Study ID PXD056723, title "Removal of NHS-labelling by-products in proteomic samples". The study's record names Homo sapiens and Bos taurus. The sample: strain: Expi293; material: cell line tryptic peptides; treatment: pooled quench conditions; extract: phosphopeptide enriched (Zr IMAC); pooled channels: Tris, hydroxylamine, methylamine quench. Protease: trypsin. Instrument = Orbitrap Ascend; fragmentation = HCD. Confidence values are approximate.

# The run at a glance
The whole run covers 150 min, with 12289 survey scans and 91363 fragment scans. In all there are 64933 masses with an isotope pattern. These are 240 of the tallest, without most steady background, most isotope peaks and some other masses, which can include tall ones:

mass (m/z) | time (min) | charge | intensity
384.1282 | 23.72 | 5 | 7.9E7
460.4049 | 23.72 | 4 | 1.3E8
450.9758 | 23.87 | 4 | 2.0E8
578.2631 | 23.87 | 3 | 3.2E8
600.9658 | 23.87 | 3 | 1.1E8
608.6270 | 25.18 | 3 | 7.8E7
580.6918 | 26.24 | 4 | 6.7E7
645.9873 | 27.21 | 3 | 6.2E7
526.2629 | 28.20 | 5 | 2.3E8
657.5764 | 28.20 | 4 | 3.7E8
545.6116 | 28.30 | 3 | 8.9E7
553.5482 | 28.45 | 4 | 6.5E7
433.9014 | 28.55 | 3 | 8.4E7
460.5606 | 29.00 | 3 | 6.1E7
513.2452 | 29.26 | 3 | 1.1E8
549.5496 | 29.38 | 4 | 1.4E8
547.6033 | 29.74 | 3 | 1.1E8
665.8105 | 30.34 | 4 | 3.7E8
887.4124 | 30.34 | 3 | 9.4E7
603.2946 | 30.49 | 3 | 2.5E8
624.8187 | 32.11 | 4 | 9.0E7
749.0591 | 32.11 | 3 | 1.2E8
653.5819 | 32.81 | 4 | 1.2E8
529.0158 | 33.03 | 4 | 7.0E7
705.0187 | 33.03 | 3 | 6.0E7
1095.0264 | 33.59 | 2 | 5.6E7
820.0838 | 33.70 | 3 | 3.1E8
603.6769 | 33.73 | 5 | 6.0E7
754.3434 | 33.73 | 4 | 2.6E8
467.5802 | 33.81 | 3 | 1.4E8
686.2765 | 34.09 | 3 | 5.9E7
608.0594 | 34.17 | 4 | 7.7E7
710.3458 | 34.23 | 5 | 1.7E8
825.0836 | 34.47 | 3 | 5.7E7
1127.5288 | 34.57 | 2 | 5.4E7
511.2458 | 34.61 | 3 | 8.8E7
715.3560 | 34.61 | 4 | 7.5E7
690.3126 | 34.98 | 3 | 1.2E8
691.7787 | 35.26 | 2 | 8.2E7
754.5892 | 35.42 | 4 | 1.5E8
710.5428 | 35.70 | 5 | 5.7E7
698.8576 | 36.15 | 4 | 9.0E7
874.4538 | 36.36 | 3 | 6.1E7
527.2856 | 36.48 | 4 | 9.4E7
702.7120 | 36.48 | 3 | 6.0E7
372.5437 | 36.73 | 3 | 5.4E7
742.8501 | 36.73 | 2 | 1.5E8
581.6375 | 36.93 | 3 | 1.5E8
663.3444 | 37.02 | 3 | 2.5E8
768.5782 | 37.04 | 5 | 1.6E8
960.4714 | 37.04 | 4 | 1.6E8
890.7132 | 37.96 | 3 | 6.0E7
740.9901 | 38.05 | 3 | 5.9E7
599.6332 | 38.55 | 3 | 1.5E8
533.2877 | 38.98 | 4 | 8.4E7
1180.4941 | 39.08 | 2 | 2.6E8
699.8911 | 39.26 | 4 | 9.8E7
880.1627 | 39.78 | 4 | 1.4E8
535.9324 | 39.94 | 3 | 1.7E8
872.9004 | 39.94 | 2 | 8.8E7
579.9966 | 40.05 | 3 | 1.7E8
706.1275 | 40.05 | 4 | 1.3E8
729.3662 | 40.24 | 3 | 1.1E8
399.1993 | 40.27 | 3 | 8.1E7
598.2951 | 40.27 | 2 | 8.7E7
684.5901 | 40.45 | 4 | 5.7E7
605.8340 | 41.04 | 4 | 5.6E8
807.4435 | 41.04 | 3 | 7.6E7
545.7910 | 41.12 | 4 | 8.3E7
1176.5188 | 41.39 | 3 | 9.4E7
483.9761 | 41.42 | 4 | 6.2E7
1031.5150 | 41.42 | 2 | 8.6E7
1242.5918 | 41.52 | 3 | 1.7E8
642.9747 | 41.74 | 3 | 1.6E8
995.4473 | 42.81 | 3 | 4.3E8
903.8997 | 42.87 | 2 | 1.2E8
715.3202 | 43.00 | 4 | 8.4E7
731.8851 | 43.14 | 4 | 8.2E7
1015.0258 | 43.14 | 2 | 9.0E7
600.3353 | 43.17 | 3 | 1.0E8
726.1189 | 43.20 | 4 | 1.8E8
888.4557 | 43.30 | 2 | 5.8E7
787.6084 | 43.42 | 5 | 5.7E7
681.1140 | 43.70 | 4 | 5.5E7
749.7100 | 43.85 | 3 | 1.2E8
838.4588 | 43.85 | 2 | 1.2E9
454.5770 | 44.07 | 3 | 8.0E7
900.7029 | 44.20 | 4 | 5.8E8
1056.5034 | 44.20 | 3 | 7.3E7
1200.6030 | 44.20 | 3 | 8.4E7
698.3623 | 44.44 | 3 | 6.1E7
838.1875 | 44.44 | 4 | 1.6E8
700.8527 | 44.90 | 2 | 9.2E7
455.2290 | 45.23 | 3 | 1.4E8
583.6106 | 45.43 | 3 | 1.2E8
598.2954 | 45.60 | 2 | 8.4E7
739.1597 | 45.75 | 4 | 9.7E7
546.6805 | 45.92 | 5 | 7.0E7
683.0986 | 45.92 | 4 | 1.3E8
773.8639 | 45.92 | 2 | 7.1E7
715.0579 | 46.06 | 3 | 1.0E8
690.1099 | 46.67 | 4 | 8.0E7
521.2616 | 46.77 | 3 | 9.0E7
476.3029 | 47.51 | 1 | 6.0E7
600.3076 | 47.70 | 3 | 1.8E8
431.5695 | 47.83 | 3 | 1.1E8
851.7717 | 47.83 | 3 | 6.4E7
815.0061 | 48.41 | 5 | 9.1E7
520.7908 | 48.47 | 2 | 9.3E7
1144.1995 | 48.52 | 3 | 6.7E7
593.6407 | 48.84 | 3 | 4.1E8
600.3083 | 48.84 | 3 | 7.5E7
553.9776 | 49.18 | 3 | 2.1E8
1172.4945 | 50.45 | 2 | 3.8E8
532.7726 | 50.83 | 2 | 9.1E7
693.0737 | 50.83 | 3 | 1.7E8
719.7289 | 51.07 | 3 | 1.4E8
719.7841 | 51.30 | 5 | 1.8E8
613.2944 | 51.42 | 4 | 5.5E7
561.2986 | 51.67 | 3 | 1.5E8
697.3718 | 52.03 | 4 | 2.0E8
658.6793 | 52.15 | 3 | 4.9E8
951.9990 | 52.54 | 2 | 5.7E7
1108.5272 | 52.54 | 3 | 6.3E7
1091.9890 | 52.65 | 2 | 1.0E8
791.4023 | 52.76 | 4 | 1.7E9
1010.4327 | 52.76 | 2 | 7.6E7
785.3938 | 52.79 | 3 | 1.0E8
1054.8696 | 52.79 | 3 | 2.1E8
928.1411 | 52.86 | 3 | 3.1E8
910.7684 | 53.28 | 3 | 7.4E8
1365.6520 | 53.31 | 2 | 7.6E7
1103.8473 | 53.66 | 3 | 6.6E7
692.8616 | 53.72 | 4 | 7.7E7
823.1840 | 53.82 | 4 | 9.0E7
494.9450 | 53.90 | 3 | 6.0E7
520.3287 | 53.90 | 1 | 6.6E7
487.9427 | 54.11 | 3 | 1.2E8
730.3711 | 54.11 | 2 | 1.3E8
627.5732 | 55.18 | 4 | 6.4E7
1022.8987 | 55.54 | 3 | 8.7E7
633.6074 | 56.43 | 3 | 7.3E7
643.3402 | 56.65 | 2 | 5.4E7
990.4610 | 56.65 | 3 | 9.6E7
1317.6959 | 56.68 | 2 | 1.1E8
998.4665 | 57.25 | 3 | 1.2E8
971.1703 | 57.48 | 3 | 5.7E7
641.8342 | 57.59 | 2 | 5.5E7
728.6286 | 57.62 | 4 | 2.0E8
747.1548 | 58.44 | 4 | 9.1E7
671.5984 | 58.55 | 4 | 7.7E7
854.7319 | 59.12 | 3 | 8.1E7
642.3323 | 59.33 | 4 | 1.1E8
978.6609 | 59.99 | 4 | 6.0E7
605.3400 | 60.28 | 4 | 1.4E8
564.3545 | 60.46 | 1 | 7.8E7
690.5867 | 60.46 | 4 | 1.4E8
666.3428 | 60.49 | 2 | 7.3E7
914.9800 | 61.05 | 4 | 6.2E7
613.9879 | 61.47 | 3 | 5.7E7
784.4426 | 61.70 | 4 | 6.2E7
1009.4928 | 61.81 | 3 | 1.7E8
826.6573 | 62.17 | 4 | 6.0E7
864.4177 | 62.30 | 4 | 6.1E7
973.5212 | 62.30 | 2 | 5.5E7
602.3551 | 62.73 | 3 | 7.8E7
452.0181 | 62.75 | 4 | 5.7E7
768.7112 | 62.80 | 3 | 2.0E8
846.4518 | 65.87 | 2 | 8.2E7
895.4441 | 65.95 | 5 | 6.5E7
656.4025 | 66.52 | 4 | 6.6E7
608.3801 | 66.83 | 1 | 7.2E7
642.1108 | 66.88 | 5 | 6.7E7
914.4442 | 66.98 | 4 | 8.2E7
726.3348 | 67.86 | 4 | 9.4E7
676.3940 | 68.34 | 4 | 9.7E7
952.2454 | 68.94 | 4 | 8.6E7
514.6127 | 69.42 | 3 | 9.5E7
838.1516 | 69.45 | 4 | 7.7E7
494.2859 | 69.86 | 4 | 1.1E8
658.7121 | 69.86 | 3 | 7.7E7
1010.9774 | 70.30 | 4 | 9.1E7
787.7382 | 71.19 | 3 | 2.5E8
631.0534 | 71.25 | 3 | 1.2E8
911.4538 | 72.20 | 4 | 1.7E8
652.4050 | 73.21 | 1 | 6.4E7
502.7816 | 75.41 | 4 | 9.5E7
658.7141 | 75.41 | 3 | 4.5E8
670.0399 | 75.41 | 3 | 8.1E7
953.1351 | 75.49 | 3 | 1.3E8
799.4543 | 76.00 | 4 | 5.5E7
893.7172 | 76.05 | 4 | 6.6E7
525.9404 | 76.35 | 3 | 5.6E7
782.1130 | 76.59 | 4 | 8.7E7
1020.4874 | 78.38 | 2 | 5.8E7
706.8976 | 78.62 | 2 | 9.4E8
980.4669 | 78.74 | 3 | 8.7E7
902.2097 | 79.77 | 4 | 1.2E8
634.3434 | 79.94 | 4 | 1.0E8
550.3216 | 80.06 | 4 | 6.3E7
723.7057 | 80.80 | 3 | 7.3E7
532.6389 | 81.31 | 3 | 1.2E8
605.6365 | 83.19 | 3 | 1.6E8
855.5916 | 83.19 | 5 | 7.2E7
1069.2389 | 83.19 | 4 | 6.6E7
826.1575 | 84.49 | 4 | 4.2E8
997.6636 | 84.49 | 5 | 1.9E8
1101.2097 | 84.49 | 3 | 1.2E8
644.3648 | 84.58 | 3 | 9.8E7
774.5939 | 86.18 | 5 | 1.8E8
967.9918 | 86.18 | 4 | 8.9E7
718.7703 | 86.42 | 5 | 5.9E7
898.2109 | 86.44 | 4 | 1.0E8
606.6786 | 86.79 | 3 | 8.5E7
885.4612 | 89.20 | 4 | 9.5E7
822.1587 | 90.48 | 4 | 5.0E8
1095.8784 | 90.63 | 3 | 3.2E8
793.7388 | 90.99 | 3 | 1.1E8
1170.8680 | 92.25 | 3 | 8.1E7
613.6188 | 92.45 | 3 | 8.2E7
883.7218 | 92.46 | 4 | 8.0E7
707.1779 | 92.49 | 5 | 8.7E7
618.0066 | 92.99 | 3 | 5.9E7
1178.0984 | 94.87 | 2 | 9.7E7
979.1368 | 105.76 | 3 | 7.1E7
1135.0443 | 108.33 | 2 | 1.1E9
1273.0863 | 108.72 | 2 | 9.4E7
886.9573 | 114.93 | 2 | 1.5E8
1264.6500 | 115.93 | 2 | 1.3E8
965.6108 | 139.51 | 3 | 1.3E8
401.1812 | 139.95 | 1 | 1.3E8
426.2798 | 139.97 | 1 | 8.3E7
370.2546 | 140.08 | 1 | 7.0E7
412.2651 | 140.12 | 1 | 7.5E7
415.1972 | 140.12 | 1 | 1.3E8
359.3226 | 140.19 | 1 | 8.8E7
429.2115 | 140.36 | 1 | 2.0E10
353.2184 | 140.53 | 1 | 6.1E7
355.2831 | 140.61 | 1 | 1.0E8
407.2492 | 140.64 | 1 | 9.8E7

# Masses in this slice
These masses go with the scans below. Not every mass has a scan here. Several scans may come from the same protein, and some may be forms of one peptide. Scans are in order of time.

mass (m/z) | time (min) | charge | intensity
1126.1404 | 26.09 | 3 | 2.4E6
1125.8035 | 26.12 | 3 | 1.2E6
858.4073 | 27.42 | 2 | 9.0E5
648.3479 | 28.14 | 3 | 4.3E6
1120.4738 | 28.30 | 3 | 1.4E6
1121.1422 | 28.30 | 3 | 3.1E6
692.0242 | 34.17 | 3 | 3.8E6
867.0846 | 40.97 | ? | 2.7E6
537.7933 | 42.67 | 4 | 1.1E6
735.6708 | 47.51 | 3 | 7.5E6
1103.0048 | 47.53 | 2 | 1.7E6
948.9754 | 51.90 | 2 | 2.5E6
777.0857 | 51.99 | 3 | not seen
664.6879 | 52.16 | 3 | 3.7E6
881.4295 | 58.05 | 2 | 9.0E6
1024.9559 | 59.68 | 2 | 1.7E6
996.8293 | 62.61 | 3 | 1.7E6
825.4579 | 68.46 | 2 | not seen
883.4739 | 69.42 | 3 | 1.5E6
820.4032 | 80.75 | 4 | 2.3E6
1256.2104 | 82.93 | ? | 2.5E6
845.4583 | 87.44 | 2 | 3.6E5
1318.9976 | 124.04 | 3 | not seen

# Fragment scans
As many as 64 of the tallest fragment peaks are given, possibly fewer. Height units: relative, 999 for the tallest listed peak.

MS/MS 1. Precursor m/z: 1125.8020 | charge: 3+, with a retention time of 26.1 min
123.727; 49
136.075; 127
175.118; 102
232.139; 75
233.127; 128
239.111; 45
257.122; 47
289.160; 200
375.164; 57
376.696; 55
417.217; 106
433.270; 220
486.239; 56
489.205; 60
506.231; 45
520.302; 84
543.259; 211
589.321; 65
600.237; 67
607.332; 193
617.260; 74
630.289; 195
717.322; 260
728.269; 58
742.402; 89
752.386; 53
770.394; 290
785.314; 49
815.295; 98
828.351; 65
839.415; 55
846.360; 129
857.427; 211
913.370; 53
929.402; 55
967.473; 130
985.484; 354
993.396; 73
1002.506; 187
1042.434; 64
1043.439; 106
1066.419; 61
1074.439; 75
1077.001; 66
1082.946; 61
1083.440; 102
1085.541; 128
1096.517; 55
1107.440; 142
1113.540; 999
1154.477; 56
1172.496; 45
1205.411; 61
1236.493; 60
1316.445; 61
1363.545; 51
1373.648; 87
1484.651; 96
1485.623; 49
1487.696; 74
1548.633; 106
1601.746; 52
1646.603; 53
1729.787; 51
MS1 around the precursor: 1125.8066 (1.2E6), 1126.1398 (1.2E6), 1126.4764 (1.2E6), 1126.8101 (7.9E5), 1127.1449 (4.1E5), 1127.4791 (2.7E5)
Putative peptide: (+304.21)-QSSYSQQPYNNQGQQQNM(+15.99)ESSGS(+79.97)QGGR (secure, 99%)
Fragment ions: 1113.54 is b7+, 985.48 is b6+, 770.39 is b4+, 717.32 is y8-H3PO4+, 433.27 is b1+, 543.26 is y6-H3PO4+, 857.43 is b5+, 289.16 is y3+, 630.29 is y7-H3PO4+, 607.33 is b3+, 1107.44 is y11-H3PO4+, 967.47 is b6-H2O+, 846.36 is y9-H3PO4+, 1085.54 is a7+, 136.08 is imm(Y), 1548.63 is y15-H3PO4+, 417.22 is y4+, 175.12 is y1+, 1083.44 is y20-H3PO4++ 13C, 815.30 is y8+, 742.40 is a4+, 1373.65 is b9+, 520.30 is b2+, 232.14 is y2+, 1487.70 is b10+, 617.26 is int(PYNNQ), 993.40 is y10-H3PO4+, 589.32 is b3-H2O+, 1205.41 is y11+, 1082.95 is y20-H3PO4++, 1316.45 is y12-NH3+, 489.21 is int(PYNN), 728.27 is y7+, 375.16 is int(PYN), 486.24 is y5-H3PO4+, 839.42 is b5-H2O+, 1096.52 is b7-NH3+, 752.39 is b4-H2O+, 1646.60 is y15+, 1601.75 is b11+, 1729.79 is b12+, 1363.55 is y13-H3PO4+, 257.12 is int(QQ)

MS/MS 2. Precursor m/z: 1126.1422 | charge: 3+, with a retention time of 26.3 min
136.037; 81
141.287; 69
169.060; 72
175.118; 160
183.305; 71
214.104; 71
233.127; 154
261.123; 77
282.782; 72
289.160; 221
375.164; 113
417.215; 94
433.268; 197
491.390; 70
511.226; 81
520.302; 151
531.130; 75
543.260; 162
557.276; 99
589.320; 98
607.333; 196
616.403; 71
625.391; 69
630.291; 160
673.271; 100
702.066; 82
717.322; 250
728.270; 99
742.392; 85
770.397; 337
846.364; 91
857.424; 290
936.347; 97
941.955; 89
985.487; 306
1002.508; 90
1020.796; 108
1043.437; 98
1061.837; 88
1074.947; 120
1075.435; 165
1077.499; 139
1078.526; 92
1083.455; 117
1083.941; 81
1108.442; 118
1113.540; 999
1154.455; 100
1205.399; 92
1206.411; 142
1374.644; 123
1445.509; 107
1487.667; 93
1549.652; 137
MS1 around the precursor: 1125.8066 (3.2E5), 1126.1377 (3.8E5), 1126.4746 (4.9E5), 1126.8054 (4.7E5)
Putative peptide: (+304.21)-QSSYSQQPYNNQGQQQNM(+15.99)ESSGS(+79.97)QGGR with an M+1 precursor (probable, 90%); alternatively (+304.21)-QSSYSQQPYNNQGQQQNM(+15.99)ESS(+79.97)GSQGGR with an M+1 precursor (outside chance, 5%)
Fragment ions (best match): 1113.54 is b7+, 770.40 is b4+, 985.49 is b6+, 857.42 is b5+, 717.32 is y8-H3PO4+, 289.16 is y3+, 433.27 is b1+, 607.33 is b3+, 543.26 is y6-H3PO4+, 630.29 is y7-H3PO4+, 175.12 is y1+, 233.13 is int(PY-CO), 520.30 is b2+, 375.16 is int(PYN), 728.27 is y7+, 589.32 is b3-H2O+, 936.35 is y17-NH3++, 417.22 is y4+, 846.36 is y9-H3PO4+, 261.12 is int(PY)

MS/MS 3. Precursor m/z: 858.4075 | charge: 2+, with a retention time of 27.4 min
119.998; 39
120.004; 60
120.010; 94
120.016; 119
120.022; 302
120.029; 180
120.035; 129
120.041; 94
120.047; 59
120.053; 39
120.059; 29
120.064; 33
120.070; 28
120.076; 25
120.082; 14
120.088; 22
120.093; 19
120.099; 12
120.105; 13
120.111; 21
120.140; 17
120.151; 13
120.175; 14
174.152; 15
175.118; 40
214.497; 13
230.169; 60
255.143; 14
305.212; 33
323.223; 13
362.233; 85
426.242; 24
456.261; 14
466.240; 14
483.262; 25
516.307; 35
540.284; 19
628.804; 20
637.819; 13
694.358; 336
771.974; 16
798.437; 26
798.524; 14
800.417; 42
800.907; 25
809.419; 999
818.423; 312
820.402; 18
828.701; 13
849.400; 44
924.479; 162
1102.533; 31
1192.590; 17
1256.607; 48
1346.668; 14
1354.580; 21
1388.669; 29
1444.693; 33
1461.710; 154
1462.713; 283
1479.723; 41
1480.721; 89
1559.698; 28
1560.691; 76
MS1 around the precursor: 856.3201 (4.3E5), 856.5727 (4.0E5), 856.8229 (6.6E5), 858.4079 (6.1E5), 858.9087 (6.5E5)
Putative peptide: (+304.21)-GPGPGQGS(+79.97)PGGGPGPR (secure, 99%)
Fragment ions: 809.42 is precursor-H3PO4++, 694.36 is y8+, 924.48 is b8-H3PO4+, 362.23 is b1+, 1256.61 is y15-H3PO4+, 849.40 is precursor-H2O++, 175.12 is y1+, 516.31 is b3+, 305.21 is whole tag, 1102.53 is y13-H3PO4+, 798.44 is b6+, 483.26 is y5+, 426.24 is y4+, 1354.58 is y15+, 628.80 is y15-H3PO4++, 540.28 is y6+, 820.40 is y10-H3PO4+, 1192.59 is b12-H3PO4+, 466.24 is y5-NH3+, 1346.67 is b14-H3PO4+, 255.14 is y2-NH3+

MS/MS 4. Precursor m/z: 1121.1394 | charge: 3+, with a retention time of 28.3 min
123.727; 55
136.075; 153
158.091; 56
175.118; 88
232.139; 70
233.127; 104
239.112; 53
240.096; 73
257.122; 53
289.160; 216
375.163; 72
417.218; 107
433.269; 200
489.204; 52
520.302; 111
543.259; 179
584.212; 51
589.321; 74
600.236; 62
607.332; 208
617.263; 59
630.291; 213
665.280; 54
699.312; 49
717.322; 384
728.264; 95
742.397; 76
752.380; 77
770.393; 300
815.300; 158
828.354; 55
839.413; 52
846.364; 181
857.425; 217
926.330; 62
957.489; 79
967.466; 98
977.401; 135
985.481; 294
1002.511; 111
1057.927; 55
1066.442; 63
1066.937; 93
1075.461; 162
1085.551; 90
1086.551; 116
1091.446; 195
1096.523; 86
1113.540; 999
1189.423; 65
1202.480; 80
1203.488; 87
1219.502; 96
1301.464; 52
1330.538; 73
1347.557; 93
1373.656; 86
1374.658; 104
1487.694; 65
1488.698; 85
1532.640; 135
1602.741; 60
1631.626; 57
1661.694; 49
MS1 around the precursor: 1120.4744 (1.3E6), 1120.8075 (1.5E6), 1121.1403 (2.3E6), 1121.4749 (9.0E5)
Putative peptide: (+304.21)-QSSYSQQPYNNQGQQQNMESSGS(+79.97)QGGR with an M+2 precursor (uncertain, 60%); alternatively (+304.21)-QSSYSQQPYNN(+0.98)QGQQQNMESSGS(+79.97)QGGR with an M+1 precursor (outside chance, 20%); alternatively (+304.21)-QSSYSQQPYN(+0.98)NQGQQQNMESSGS(+79.97)QGGR with an M+1 precursor (outside chance, 10%); alternatively (+304.21)-QSSYSQQPYNNQ(+0.98)GQQQNMESSGS(+79.97)QGGR with an M+1 precursor (outside chance, 5%)
Fragment ions (best match): 1113.54 is b7+, 717.32 is y8-H3PO4+, 770.39 is b4+, 985.48 is b6+, 857.43 is b5+, 289.16 is y3+, 630.29 is y7-H3PO4+, 607.33 is b3+, 433.27 is b1+, 1091.45 is y11-H3PO4+, 846.36 is y9-H3PO4+, 543.26 is y6-H3PO4+, 815.30 is y8+, 136.08 is imm(Y), 1532.64 is y15-H3PO4+, 977.40 is y10-H3PO4+, 1086.55 is a7+ 13C, 520.30 is b2+, 417.22 is y4+, 1374.66 is b9+ 13C, 967.47 is b6-H2O+, 1219.50 is y12-H3PO4+, 728.26 is y7+, 1347.56 is y13-H3PO4+, 1085.55 is a7+, 175.12 is y1+, 1373.66 is b9+, 1096.52 is b7-NH3+, 1488.70 is b10+ 13C, 957.49 is a6+, 752.38 is b4-H2O+, 742.40 is a4+, 589.32 is b3-H2O+, 375.16 is int(PYN), 232.14 is y2+, 1189.42 is y11+, 1487.69 is b10+, 926.33 is y9-H2O+, 617.26 is int(PYNNQ), 158.09 is y1-NH3+, 257.12 is int(QQ), 839.41 is b5-H2O+, 489.20 is y10-H3PO4++, 584.21 is y5+

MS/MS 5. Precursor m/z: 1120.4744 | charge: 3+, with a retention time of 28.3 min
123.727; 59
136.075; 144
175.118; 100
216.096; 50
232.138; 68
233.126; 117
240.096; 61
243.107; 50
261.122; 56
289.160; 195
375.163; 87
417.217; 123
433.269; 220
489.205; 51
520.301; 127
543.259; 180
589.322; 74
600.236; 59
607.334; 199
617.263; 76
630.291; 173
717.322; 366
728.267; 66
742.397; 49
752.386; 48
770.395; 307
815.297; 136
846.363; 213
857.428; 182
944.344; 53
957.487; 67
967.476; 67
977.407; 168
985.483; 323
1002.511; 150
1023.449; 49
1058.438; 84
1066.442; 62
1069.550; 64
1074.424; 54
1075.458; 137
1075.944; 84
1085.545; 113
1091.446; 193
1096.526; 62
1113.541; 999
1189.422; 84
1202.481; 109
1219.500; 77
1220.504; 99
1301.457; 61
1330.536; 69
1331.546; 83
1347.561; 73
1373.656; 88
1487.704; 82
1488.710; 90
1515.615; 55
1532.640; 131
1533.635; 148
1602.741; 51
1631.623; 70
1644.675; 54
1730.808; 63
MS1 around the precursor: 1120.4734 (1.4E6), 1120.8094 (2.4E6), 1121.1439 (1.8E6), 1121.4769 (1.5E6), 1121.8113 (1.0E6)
Compared with scan 1, this peptide measures about 15.98 Da lighter. Recurring here: that scan's b9+, b10+, y1+, y2+, y3+, y4+, y7+ and y8+. Shifted by that mass: scan 1's y11+ to 1189.42.
Putative peptide: (+304.21)-QSSYSQQPYNNQGQQQNMESSGS(+79.97)QGGR (probable, 95%)
Fragment ions: 1113.54 is b7+, 717.32 is y8-H3PO4+, 985.48 is b6+, 770.40 is b4+, 433.27 is b1+, 846.36 is y9-H3PO4+, 607.33 is b3+, 289.16 is y3+, 1091.45 is y11-H3PO4+, 857.43 is b5+, 543.26 is y6-H3PO4+, 630.29 is y7-H3PO4+, 977.41 is y10-H3PO4+, 1533.64 is y15-H3PO4+ 13C, 136.08 is imm(Y), 815.30 is y8+, 1532.64 is y15-H3PO4+, 520.30 is b2+, 417.22 is y4+, 233.13 is int(PY-CO), 1085.55 is a7+, 175.12 is y1+, 1220.50 is y12-H3PO4+ 13C, 1488.71 is b10+ 13C, 1373.66 is b9+, 375.16 is int(PYN), 1189.42 is y11+, 1487.70 is b10+, 1219.50 is y12-H3PO4+, 617.26 is int(PYNNQ), 589.32 is b3-H2O+, 1347.56 is y13-H3PO4+, 232.14 is y2+, 967.48 is b6-H2O+, 957.49 is a6+, 728.27 is y7+, 261.12 is int(PY), 944.34 is y9+, 489.21 is y10-H3PO4++, 243.11 is int(NQ), 216.10 is int(SQ), 742.40 is a4+, 752.39 is b4-H2O+

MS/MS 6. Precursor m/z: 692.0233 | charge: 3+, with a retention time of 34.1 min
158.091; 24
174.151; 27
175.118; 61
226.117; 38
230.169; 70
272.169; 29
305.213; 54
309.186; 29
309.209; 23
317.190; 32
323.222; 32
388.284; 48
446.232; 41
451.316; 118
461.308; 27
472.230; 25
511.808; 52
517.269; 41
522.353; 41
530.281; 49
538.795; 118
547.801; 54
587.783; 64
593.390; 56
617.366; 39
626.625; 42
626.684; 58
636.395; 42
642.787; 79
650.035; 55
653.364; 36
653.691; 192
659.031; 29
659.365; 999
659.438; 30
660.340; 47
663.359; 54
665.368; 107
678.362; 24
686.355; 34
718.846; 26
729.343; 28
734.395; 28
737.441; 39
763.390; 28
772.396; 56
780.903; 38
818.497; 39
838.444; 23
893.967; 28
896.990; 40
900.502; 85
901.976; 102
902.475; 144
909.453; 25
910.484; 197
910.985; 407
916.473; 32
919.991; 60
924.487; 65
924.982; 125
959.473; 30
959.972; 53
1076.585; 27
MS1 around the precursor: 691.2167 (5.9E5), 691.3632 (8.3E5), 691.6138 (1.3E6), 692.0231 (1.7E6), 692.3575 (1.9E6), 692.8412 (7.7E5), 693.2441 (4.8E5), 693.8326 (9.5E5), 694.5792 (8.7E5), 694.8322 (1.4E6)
Putative peptide: (+304.21)-RRS(+79.97)FQDYTGQK(+304.21) (secure, 99%)
Fragment ions: 659.37 is precursor-H3PO4+++, 538.80 is b6-H3PO4++, 451.32 is y1+, 900.50 is y5+, 587.78 is b6++, 305.21 is whole tag, 636.40 is y3+, 737.44 is y4+, 686.36 is precursor-NH3+++, 763.39 is b10-H3PO4++, 461.31 is b1+, 1076.59 is b6-H3PO4+, 309.21 is b2++

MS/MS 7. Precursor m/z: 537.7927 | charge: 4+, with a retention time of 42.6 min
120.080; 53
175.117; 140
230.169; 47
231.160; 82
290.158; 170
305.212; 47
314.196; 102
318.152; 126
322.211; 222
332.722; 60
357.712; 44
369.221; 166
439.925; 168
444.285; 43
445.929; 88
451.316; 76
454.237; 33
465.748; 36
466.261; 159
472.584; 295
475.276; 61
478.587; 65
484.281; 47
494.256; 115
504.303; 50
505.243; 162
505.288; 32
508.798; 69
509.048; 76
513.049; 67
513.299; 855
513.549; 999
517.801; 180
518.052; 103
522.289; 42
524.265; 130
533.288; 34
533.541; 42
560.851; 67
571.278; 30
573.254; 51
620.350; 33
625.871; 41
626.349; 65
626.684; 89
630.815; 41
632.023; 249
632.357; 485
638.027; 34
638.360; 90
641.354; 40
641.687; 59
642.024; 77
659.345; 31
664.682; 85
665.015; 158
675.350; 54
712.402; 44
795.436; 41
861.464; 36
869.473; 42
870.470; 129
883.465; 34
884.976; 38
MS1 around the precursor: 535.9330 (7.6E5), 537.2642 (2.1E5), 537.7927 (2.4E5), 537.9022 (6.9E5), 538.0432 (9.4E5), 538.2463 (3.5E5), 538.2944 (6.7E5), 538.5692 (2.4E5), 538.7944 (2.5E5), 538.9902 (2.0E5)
Putative peptide: (+304.21)-RPS(+79.97)SSEIITEGK(+304.21)R (probable, 95%)
Fragment ions: 513.55 is precursor-H3PO4++++ 13C, 513.30 is precursor-H3PO4++++, 175.12 is y1+, 314.20 is b3-H3PO4++, 231.16 is b1++, 560.85 is y7++, 332.72 is y3++, 504.30 is y6++, 305.21 is whole tag, 712.40 is y10++, 357.71 is b4-H3PO4++, 533.54 is precursor-NH3++++, 522.29 is b7-H3PO4++, 795.44 is y12-H3PO4++, 465.75 is b6-H3PO4++, 533.29 is precursor-H2O++++, 571.28 is b7++

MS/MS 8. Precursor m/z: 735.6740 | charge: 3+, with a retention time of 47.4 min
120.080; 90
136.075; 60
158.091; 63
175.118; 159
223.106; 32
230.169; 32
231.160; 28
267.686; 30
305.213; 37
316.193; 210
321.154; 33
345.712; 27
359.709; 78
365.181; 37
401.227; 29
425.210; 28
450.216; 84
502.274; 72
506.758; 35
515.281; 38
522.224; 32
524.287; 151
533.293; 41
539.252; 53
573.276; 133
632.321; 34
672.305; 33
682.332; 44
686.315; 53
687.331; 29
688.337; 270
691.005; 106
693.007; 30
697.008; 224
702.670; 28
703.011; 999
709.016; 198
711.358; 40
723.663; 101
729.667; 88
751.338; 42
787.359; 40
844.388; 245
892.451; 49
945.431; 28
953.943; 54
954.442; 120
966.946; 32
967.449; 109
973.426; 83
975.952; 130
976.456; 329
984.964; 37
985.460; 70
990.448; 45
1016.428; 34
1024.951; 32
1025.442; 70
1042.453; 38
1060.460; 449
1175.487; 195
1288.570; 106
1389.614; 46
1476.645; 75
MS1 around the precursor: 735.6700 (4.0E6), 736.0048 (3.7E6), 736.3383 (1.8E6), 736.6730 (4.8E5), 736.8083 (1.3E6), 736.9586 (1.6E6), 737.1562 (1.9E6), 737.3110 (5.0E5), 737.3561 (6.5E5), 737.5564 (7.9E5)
Putative peptide: (+304.21)-RTS(+79.97)STLDSEGTFNSYR (favoured, 80%); alternatively (+304.21)-RT(+79.97)SSTLDSEGTFNSYR (outside chance, 15%)
Fragment ions (best match): 703.01 is precursor-H3PO4+++, 1060.46 is y9+, 844.39 is y7+, 316.19 is b3-H3PO4++, 1175.49 is y10+, 175.12 is y1+, 524.29 is b7-H3PO4++, 573.28 is b7++, 1288.57 is y11+, 120.08 is imm(F), 729.67 is precursor-H2O+++, 450.22 is b5-H2O++, 973.43 is y8+, 359.71 is b4-H3PO4++, 1476.65 is y13+, 158.09 is y1-NH3+, 136.08 is imm(Y), 539.25 is y4+, 686.32 is y5+, 1389.61 is y12+, 751.34 is b11-H2O++, 787.36 is y6+, 1042.45 is y9-H2O+, 365.18 is b3++, 305.21 is whole tag, 506.76 is b6-H2O++, 632.32 is b9-H3PO4++, 321.15 is y2-NH3+, 672.31 is b9-H2O++, 522.22 is y4-NH3+, 425.21 is y3+, 231.16 is b1++

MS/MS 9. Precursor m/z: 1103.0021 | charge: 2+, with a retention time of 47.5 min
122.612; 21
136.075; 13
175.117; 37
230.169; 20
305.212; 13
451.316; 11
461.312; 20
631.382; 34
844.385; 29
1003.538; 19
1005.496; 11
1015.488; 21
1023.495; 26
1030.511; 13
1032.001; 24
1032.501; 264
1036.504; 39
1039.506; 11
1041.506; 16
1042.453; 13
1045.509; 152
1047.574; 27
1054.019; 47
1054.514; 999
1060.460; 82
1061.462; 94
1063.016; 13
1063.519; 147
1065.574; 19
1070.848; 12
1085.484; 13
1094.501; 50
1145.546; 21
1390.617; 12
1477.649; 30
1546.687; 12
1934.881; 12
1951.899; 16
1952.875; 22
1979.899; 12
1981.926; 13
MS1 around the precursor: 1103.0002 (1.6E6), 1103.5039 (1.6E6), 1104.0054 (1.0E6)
Putative peptide: (+304.21)-RTS(+79.97)STLDSEGTFNSYR (uncertain, 45%); alternatively (+304.21)-RTSS(+79.97)TLDSEGTFNSYR (outside chance, 20%); alternatively (+304.21)-RT(+79.97)SSTLDSEGTFNSYR (outside chance, 20%); alternatively (+304.21)-RTSST(+79.97)LDSEGTFNSYR (outside chance, 5%)
Fragment ions (best match): 1061.46 is y9+ 13C, 1060.46 is y9+, 1054.02 is precursor-H3PO4++, 175.12 is y1+, 631.38 is b3-H3PO4+, 844.39 is y7+, 1047.57 is b7-H3PO4+, 1145.55 is b7+, 461.31 is b1+, 305.21 is whole tag, 136.08 is imm(Y), 1042.45 is y9-H2O+, 1030.51 is b6+

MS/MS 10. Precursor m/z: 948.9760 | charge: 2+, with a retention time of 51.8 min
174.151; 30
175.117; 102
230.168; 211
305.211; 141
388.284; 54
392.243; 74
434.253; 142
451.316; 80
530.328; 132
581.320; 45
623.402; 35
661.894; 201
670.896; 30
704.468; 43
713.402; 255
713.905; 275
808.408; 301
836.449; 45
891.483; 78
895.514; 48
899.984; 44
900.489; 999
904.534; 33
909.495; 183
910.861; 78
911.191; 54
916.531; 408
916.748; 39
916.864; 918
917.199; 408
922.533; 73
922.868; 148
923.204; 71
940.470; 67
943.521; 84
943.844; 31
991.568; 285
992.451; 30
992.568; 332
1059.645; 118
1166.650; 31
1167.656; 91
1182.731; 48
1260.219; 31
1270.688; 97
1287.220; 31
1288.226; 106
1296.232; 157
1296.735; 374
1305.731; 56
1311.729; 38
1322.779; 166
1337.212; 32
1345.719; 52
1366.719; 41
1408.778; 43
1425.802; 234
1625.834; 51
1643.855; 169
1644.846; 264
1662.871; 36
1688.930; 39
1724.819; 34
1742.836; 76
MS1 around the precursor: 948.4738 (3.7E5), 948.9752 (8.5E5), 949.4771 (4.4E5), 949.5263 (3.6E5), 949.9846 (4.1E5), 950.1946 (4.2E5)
Putative peptide: (+304.21)-EFTGS(+79.97)PPSSATK(+304.21) (favoured, 70%); alternatively (+304.21)-EFT(+79.97)GSPPSSATK(+304.21) (outside chance, 20%)
Fragment ions (best match): 992.57 is y7+ 13C, 808.41 is b5-H3PO4+, 991.57 is y7+, 434.25 is b1+, 305.21 is whole tag, 451.32 is y1+, 940.47 is precursor-NH3++, 581.32 is b2+, 899.98 is precursor-H3PO4++, 623.40 is y3+

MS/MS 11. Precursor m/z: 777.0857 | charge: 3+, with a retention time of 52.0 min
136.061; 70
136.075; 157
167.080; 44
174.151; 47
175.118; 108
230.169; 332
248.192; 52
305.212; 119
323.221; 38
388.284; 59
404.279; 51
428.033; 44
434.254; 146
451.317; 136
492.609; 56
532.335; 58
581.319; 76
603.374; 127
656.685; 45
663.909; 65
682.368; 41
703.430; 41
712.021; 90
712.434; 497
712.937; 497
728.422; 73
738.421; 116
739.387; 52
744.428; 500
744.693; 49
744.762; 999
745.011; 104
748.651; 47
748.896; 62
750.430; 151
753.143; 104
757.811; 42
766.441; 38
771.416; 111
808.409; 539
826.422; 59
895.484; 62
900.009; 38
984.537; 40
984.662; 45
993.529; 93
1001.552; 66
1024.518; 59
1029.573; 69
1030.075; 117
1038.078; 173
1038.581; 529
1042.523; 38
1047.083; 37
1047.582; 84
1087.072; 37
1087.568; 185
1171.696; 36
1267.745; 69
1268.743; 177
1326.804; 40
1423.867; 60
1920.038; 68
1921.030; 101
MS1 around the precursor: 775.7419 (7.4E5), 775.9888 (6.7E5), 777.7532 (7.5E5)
Putative peptide: (+304.21)-EFTGS(+79.97)PPSSATK(+304.21)K(+304.21) (secure, 99%)
Fragment ions: 744.76 is precursor-H3PO4+++ 13C, 808.41 is b5-H3PO4+, 744.43 is precursor-H3PO4+++, 712.94 is y8++ 13C, 712.43 is y8++, 434.25 is b1+, 451.32 is y1+, 305.21 is whole tag, 771.42 is precursor-NH3+++, 581.32 is b2+, 663.91 is y7++, 1423.87 is y8+, 739.39 is b4+, 984.66 is y3+, 703.43 is y8-H2O++, 682.37 is b3+, 1326.80 is y7+

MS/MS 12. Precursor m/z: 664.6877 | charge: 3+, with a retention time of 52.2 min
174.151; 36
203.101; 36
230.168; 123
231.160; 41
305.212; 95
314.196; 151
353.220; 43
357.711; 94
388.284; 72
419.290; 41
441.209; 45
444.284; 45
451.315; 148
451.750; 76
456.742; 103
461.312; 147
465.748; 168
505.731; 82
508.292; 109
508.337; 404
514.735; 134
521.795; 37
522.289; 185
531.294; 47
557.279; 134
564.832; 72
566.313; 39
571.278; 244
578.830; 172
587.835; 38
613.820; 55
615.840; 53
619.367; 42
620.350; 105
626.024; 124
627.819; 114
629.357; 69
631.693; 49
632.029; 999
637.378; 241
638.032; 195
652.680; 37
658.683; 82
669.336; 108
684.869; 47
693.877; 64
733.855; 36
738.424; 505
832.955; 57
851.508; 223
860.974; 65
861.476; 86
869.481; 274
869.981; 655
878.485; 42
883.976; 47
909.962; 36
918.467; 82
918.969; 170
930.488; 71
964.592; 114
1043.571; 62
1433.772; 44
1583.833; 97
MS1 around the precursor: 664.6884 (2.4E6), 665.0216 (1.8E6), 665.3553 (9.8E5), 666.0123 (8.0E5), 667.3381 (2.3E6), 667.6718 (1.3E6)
Putative peptide: (+304.21)-RPS(+79.97)SSEIITEGK(+304.21) (probable, 90%); alternatively (+304.21)-RPSS(+79.97)SEIITEGK(+304.21) (outside chance, 5%)
Fragment ions (best match): 632.03 is precursor-H3PO4+++, 738.42 is y4+, 508.34 is y2+, 571.28 is b7++, 637.38 is y3+, 851.51 is y5+, 522.29 is b7-H3PO4++, 578.83 is b8-H3PO4++, 465.75 is b6-H3PO4++, 314.20 is b3-H3PO4++, 451.32 is y1+, 461.31 is b1+, 514.74 is b6++, 964.59 is y6+, 627.82 is b8++, 669.34 is b9-H2O++, 620.35 is y3-NH3+, 305.21 is whole tag, 357.71 is b4-H3PO4++, 658.68 is precursor-H2O+++, 505.73 is b6-H2O++, 930.49 is b6-H3PO4+, 629.36 is b9-H3PO4++, 693.88 is b10-H3PO4++, 1043.57 is b7-H3PO4+, 441.21 is b5-H2O++, 1433.77 is y11-H3PO4+, 619.37 is y3-H2O+, 231.16 is b1++, 733.86 is b10-H2O++

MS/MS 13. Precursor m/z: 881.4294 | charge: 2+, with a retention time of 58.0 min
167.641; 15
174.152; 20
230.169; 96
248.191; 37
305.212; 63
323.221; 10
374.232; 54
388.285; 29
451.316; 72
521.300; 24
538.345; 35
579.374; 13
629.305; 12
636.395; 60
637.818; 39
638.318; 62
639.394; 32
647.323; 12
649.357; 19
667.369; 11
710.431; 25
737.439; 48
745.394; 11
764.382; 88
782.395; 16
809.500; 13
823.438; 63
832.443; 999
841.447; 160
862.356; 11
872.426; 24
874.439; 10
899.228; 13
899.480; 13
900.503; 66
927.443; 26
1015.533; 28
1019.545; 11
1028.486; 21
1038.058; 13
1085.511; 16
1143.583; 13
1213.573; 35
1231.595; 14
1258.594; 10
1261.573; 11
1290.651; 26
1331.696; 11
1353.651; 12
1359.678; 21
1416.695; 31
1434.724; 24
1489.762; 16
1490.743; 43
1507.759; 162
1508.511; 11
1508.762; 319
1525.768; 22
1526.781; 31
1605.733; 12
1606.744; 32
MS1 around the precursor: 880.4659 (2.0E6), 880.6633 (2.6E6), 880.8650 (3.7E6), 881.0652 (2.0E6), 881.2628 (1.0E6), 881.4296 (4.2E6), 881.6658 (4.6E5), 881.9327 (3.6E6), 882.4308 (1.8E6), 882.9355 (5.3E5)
Relative to scan 6, this peptide measures about 312.20 Da lighter. The peaks in common include that scan's y1+, y3+, y4+ and y5+.
Putative peptide: (+304.21)-S(+79.97)FQDYTGQK(+304.21) (secure, 99%)
Fragment ions: 832.44 is precursor-H3PO4++, 764.38 is b4-H3PO4+, 451.32 is y1+, 900.50 is y5+, 305.21 is whole tag, 636.40 is y3+, 737.44 is y4+, 1213.57 is b8-H3PO4+, 1015.53 is y6+, 927.44 is b5-H3PO4+, 1290.65 is y8+, 521.30 is b2-H3PO4+, 872.43 is precursor-H2O++, 1028.49 is b6-H3PO4+, 649.36 is b3-H3PO4+, 1085.51 is b7-H3PO4+, 1143.58 is y7+, 579.37 is y2+, 862.36 is b4+

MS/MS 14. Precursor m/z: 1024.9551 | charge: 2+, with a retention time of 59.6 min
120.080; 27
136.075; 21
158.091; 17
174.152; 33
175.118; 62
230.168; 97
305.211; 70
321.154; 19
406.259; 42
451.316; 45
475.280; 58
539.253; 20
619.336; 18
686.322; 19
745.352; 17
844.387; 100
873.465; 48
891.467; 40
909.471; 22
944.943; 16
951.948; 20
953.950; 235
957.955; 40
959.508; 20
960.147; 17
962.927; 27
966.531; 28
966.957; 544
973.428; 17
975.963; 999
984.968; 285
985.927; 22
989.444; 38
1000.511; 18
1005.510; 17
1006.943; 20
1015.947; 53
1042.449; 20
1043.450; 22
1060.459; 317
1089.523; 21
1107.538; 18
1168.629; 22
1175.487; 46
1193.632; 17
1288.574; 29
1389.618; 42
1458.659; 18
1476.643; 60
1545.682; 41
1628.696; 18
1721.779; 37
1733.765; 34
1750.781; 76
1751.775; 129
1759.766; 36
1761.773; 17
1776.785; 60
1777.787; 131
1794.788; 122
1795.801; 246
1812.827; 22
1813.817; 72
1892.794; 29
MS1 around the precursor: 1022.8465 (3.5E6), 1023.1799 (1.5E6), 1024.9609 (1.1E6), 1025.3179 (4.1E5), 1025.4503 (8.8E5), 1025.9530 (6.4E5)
Putative peptide: (+304.21)-TS(+79.97)STLDSEGTFNSYR (probable, 95%)
Fragment ions: 975.96 is precursor-H3PO4++, 1060.46 is y9+, 844.39 is y7+, 305.21 is whole tag, 175.12 is y1+, 1476.64 is y13+, 475.28 is b2-H3PO4+, 1015.95 is precursor-H2O++, 1175.49 is y10+, 406.26 is b1+, 1389.62 is y12+, 1545.68 is y14-H3PO4+, 891.47 is b6-H3PO4+, 989.44 is b6+, 1288.57 is y11+, 120.08 is imm(F), 1043.45 is y9-H2O+ 13C, 136.08 is imm(Y), 1042.45 is y9-H2O+, 539.25 is y4+, 686.32 is y5+, 321.15 is y2-NH3+, 1107.54 is b8-H3PO4+, 158.09 is y1-NH3+, 973.43 is y8+

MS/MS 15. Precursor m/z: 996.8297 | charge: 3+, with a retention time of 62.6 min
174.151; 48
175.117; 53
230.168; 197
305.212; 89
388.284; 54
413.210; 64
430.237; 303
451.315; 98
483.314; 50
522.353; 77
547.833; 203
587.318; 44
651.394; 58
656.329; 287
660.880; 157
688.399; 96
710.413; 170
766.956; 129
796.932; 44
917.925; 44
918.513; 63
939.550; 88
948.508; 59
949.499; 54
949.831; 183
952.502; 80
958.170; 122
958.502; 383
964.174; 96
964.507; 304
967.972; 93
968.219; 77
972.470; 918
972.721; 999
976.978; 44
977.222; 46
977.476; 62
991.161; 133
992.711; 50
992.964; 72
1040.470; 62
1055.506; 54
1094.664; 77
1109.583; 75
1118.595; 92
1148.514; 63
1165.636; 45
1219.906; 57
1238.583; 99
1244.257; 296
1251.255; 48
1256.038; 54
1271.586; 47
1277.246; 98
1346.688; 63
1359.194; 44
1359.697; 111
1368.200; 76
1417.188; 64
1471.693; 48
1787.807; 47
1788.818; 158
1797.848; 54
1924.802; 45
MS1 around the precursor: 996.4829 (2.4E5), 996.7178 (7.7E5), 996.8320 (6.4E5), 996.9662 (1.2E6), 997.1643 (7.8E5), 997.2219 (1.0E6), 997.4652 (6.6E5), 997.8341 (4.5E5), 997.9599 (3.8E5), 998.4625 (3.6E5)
Putative peptide: (+304.21)-EK(+304.21)VEPEVLSTDTQTS(+79.97)PEPGTR (favoured, 70%); alternatively (+304.21)-EK(+304.21)VEPEVLSTDT(+79.97)QTSPEPGTR (outside chance, 20%); alternatively (+304.21)-EK(+304.21)VEPEVLSTDTQT(+79.97)SPEPGTR (outside chance, 5%)
Fragment ions (best match): 964.51 is precursor-H3PO4+++ 13C, 430.24 is y4+, 656.33 is y6+, 547.83 is b4++, 710.41 is b7++, 660.88 is b6++, 991.16 is precursor-NH3+++, 766.96 is b8++, 964.17 is precursor-H3PO4+++, 305.21 is whole tag, 1094.66 is b4+, 413.21 is y4-NH3+, 918.51 is b11++, 1055.51 is y10-H3PO4+, 175.12 is y1+, 483.31 is b3++, 1471.69 is y14-H3PO4+

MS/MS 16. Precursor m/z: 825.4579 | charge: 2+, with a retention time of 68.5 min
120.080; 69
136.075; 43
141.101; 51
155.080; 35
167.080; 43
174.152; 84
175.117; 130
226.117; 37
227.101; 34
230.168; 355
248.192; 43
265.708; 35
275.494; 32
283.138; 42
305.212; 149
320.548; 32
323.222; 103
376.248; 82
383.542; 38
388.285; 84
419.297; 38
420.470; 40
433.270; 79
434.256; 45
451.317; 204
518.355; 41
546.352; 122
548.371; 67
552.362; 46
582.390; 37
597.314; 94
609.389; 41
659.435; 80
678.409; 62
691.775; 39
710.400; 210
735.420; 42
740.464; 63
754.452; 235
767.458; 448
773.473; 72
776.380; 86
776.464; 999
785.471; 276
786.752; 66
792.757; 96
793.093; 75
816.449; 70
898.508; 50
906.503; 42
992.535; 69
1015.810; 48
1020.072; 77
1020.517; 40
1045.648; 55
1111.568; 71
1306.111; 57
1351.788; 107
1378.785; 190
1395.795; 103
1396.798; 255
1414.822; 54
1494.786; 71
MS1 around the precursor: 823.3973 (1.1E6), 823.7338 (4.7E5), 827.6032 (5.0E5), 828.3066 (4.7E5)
Putative peptide: (+304.21)-AGLLNTS(+79.97)GTK(+304.21) (secure, 98%)
Fragment ions: 776.46 is precursor-H3PO4++, 451.32 is y1+, 305.21 is whole tag, 546.35 is b3+, 776.38 is y4+, 376.25 is b1+, 659.44 is b4+, 433.27 is b2+, 773.47 is b5+, 816.45 is precursor-H2O++, 678.41 is y4-H3PO4+, 552.36 is y2+, 518.36 is a3+, 609.39 is y3+

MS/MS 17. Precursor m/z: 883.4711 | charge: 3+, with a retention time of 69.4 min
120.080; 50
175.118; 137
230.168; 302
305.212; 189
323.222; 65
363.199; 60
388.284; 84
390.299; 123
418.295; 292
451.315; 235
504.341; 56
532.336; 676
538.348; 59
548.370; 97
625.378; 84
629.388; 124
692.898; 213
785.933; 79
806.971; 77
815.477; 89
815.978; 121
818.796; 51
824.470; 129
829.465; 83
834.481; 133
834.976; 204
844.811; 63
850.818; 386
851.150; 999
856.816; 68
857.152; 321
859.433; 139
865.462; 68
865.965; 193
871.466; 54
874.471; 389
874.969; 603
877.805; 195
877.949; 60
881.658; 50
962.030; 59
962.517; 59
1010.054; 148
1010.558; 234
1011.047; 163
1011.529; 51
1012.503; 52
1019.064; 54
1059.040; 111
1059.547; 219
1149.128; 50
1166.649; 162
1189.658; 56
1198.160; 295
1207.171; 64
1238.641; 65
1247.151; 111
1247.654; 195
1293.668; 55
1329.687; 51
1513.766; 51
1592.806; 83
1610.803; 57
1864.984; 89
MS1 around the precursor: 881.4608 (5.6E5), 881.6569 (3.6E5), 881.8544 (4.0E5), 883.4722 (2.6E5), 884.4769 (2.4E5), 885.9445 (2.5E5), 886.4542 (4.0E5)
Putative peptide: (+304.21)-LNPPPAPPARS(+79.97)PTTELSSK(+304.21) (probable, 90%)
Fragment ions: 851.15 is precursor-H3PO4+++ 13C, 532.34 is b2+, 850.82 is precursor-H3PO4+++, 418.30 is b1+, 451.32 is y1+, 1010.56 is y17-H3PO4++ 13C, 1059.55 is y17++ 13C, 692.90 is b11-H3PO4++, 877.81 is precursor-NH3+++, 305.21 is whole tag, 1166.65 is y8+, 1010.05 is y17-H3PO4++, 629.39 is b3+, 390.30 is a1+, 1059.04 is y17++, 625.38 is y3+, 363.20 is int(PPPA), 877.95 is y13++, 538.35 is y2+, 504.34 is a2+

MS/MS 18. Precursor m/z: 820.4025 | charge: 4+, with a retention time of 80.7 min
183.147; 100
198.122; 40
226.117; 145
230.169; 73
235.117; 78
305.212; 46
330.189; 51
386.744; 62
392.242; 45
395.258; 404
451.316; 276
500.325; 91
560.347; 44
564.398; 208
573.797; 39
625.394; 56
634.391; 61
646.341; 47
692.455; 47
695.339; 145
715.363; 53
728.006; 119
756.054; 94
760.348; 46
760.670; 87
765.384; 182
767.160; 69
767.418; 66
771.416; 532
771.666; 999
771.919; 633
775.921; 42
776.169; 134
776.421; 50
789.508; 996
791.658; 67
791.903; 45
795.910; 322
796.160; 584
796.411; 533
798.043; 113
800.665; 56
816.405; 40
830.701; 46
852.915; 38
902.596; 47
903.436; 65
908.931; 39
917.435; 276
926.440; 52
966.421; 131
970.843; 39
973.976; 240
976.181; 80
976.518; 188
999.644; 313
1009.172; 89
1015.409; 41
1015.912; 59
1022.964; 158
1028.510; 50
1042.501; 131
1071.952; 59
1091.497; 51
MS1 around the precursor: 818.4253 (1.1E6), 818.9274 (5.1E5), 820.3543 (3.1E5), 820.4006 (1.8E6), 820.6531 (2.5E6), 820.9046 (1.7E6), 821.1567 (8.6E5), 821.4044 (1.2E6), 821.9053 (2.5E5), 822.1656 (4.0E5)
Putative peptide: (+304.21)-SQGS(+79.97)SQFRSQGS(+79.97)QAELHPLPQLK(+304.21) (outside chance, 20%); alternatively (+304.21)-SQGS(+79.97)SQFRS(+79.97)QGSQAELHPLPQLK(+304.21) (outside chance, 20%); alternatively (+304.21)-SQGS(+79.97)S(+79.97)QFRSQGSQAELHPLPQLK(+304.21) (outside chance, 15%); alternatively (+304.21)-SQGSS(+79.97)QFRSQGS(+79.97)QAELHPLPQLK(+304.21) (outside chance, 10%)
Fragment ions (best match): 789.51 is y4+, 796.16 is precursor-H3PO4++++ 13C, 796.41 is precursor-H3PO4++++ 13C2, 395.26 is y4++, 795.91 is precursor-H3PO4++++, 999.64 is y6+, 451.32 is y1+, 564.40 is y2+, 1022.96 is b16-H3PO4++, 966.42 is b15-H3PO4++, 500.33 is y6++, 386.74 is y4-NH3++, 1071.95 is b16++, 1015.91 is b15++ 13C, 625.39 is y8++, 1091.50 is b17-H3PO4++, 646.34 is b4-H3PO4+, 692.46 is y3+, 902.60 is y5+, 830.70 is b19+++, 305.21 is whole tag, 392.24 is b1+, 1015.41 is b15++

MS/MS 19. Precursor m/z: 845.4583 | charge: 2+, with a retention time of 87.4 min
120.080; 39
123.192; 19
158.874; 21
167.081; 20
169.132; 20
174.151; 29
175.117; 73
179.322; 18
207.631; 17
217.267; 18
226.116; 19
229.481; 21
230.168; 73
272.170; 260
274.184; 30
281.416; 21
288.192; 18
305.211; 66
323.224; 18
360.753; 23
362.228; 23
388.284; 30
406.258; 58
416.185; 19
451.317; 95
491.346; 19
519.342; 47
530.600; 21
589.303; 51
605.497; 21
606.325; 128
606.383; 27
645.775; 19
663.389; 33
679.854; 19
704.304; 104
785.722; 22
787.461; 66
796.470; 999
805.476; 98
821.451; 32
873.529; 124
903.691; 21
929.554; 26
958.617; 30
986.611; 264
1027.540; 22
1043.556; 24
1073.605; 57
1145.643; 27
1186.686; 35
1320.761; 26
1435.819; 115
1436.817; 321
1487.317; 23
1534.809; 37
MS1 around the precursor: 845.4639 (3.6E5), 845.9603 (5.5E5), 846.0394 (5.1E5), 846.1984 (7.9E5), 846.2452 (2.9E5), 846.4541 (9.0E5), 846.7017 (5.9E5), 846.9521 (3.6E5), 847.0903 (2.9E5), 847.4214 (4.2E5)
Putative peptide: (+304.21)-TISGPLIPPAS(+79.97)PR (secure, 99%)
Fragment ions: 796.47 is precursor-H3PO4++, 986.61 is b7+, 272.17 is y2+, 606.33 is y6-H3PO4+, 873.53 is b6+, 704.30 is y6+, 175.12 is y1+, 305.21 is whole tag, 406.26 is b1+, 1073.61 is y11-H3PO4+, 519.34 is b2+, 1186.69 is y12-H3PO4+, 663.39 is b4+, 958.62 is a7+, 1320.76 is b11-H3PO4+, 929.55 is y9-H3PO4+, 491.35 is a2+

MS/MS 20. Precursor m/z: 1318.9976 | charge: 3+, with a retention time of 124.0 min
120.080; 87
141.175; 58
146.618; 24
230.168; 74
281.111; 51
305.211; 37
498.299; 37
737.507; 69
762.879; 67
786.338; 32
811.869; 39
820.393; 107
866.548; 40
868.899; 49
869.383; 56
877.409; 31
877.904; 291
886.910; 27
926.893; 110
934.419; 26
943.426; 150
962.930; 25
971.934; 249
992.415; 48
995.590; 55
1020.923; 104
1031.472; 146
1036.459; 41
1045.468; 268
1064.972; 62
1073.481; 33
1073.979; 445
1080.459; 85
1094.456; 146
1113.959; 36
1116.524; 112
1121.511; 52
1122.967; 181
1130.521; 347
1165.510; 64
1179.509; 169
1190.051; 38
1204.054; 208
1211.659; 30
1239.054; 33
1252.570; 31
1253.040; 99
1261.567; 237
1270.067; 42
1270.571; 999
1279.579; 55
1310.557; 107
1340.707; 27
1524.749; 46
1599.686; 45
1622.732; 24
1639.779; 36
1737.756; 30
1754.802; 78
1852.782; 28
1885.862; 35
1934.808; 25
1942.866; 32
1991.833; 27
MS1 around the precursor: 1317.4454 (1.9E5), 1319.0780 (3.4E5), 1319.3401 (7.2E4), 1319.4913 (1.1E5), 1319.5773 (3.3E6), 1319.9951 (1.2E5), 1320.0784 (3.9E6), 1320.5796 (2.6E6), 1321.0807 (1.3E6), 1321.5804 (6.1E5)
Putative peptide: unassigned

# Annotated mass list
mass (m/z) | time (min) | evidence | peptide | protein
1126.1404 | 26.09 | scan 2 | (+304.21)-QSSYSQQPYNNQGQQQNM(+15.99)ESSGS(+79.97)QGGR with an M+1 precursor (site uncertain) | TAF15
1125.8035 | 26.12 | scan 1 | (+304.21)-QSSYSQQPYNNQGQQQNM(+15.99)ESSGS(+79.97)QGGR | TAF15
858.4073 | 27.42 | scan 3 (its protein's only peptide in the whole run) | (+304.21)-GPGPGQGS(+79.97)PGGGPGPR | TRMT44 (rests on one peptide)
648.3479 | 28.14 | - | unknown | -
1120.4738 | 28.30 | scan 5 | (+304.21)-QSSYSQQPYNNQGQQQNMESSGS(+79.97)QGGR | TAF15
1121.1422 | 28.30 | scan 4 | (+304.21)-QSSYSQQPYNNQGQQQNMESSGS(+79.97)QGGR with an M+2 precursor (uncertain) | TAF15
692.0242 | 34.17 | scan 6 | (+304.21)-RRS(+79.97)FQDYTGQK(+304.21) | ZCCHC17
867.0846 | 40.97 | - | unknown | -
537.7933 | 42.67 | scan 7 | (+304.21)-RPS(+79.97)SSEIITEGK(+304.21)R | SENP7
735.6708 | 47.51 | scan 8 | (+304.21)-RTS(+79.97)STLDSEGTFNSYR (site uncertain) | TBC1D5
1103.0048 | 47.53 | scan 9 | (+304.21)-RTS(+79.97)STLDSEGTFNSYR (site uncertain) | TBC1D5
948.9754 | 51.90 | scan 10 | (+304.21)-EFTGS(+79.97)PPSSATK(+304.21) (site uncertain) | TBC1D5
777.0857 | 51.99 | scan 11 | (+304.21)-EFTGS(+79.97)PPSSATK(+304.21)K(+304.21) | TBC1D5
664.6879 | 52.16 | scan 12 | (+304.21)-RPS(+79.97)SSEIITEGK(+304.21) (site uncertain) | SENP7
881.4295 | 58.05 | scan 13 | (+304.21)-S(+79.97)FQDYTGQK(+304.21) | ZCCHC17
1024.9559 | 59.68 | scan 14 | (+304.21)-TS(+79.97)STLDSEGTFNSYR | TBC1D5
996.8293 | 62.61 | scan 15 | (+304.21)-EK(+304.21)VEPEVLSTDTQTS(+79.97)PEPGTR (site uncertain) | KDM5A
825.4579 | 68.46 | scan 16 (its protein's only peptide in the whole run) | (+304.21)-AGLLNTS(+79.97)GTK(+304.21) | VAC14 (rests on one peptide)
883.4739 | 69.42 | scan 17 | (+304.21)-LNPPPAPPARS(+79.97)PTTELSSK(+304.21) | WIPF3
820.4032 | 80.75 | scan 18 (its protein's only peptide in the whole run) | (+304.21)-SQGS(+79.97)SQFRSQGS(+79.97)QAELHPLPQLK(+304.21) (only a guess) | PPP2R5A, if the peptide is right (rests on one peptide)
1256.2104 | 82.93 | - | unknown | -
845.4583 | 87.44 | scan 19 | (+304.21)-TISGPLIPPAS(+79.97)PR | WIPF3
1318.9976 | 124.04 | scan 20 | unknown | -

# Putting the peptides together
- Scans 6 and 13: 2 peptides of Zinc finger CCHC domain-containing protein 17 (ZCCHC17, Q9NP64). These scans cover residues 112-122 of its 241 residues.
- Scans 7 and 12: 2 peptides of Sentrin-specific protease 7 (SENP7, Q9BQF6). These scans cover residues 9-21 of its 1050 residues.
- Scans 8, 9, 10, 11 and 14: 4 peptides of TBC1 domain family member 5 (TBC1D5, Q92609). These scans cover residues 41-56 and 550-562 of its 795 residues.
- Scans 17 and 19: 2 peptides of WAS/WASL-interacting protein family member 3 (WIPF3, A6NGB9). These scans cover residues 139-151 and 373-391 of its 483 residues.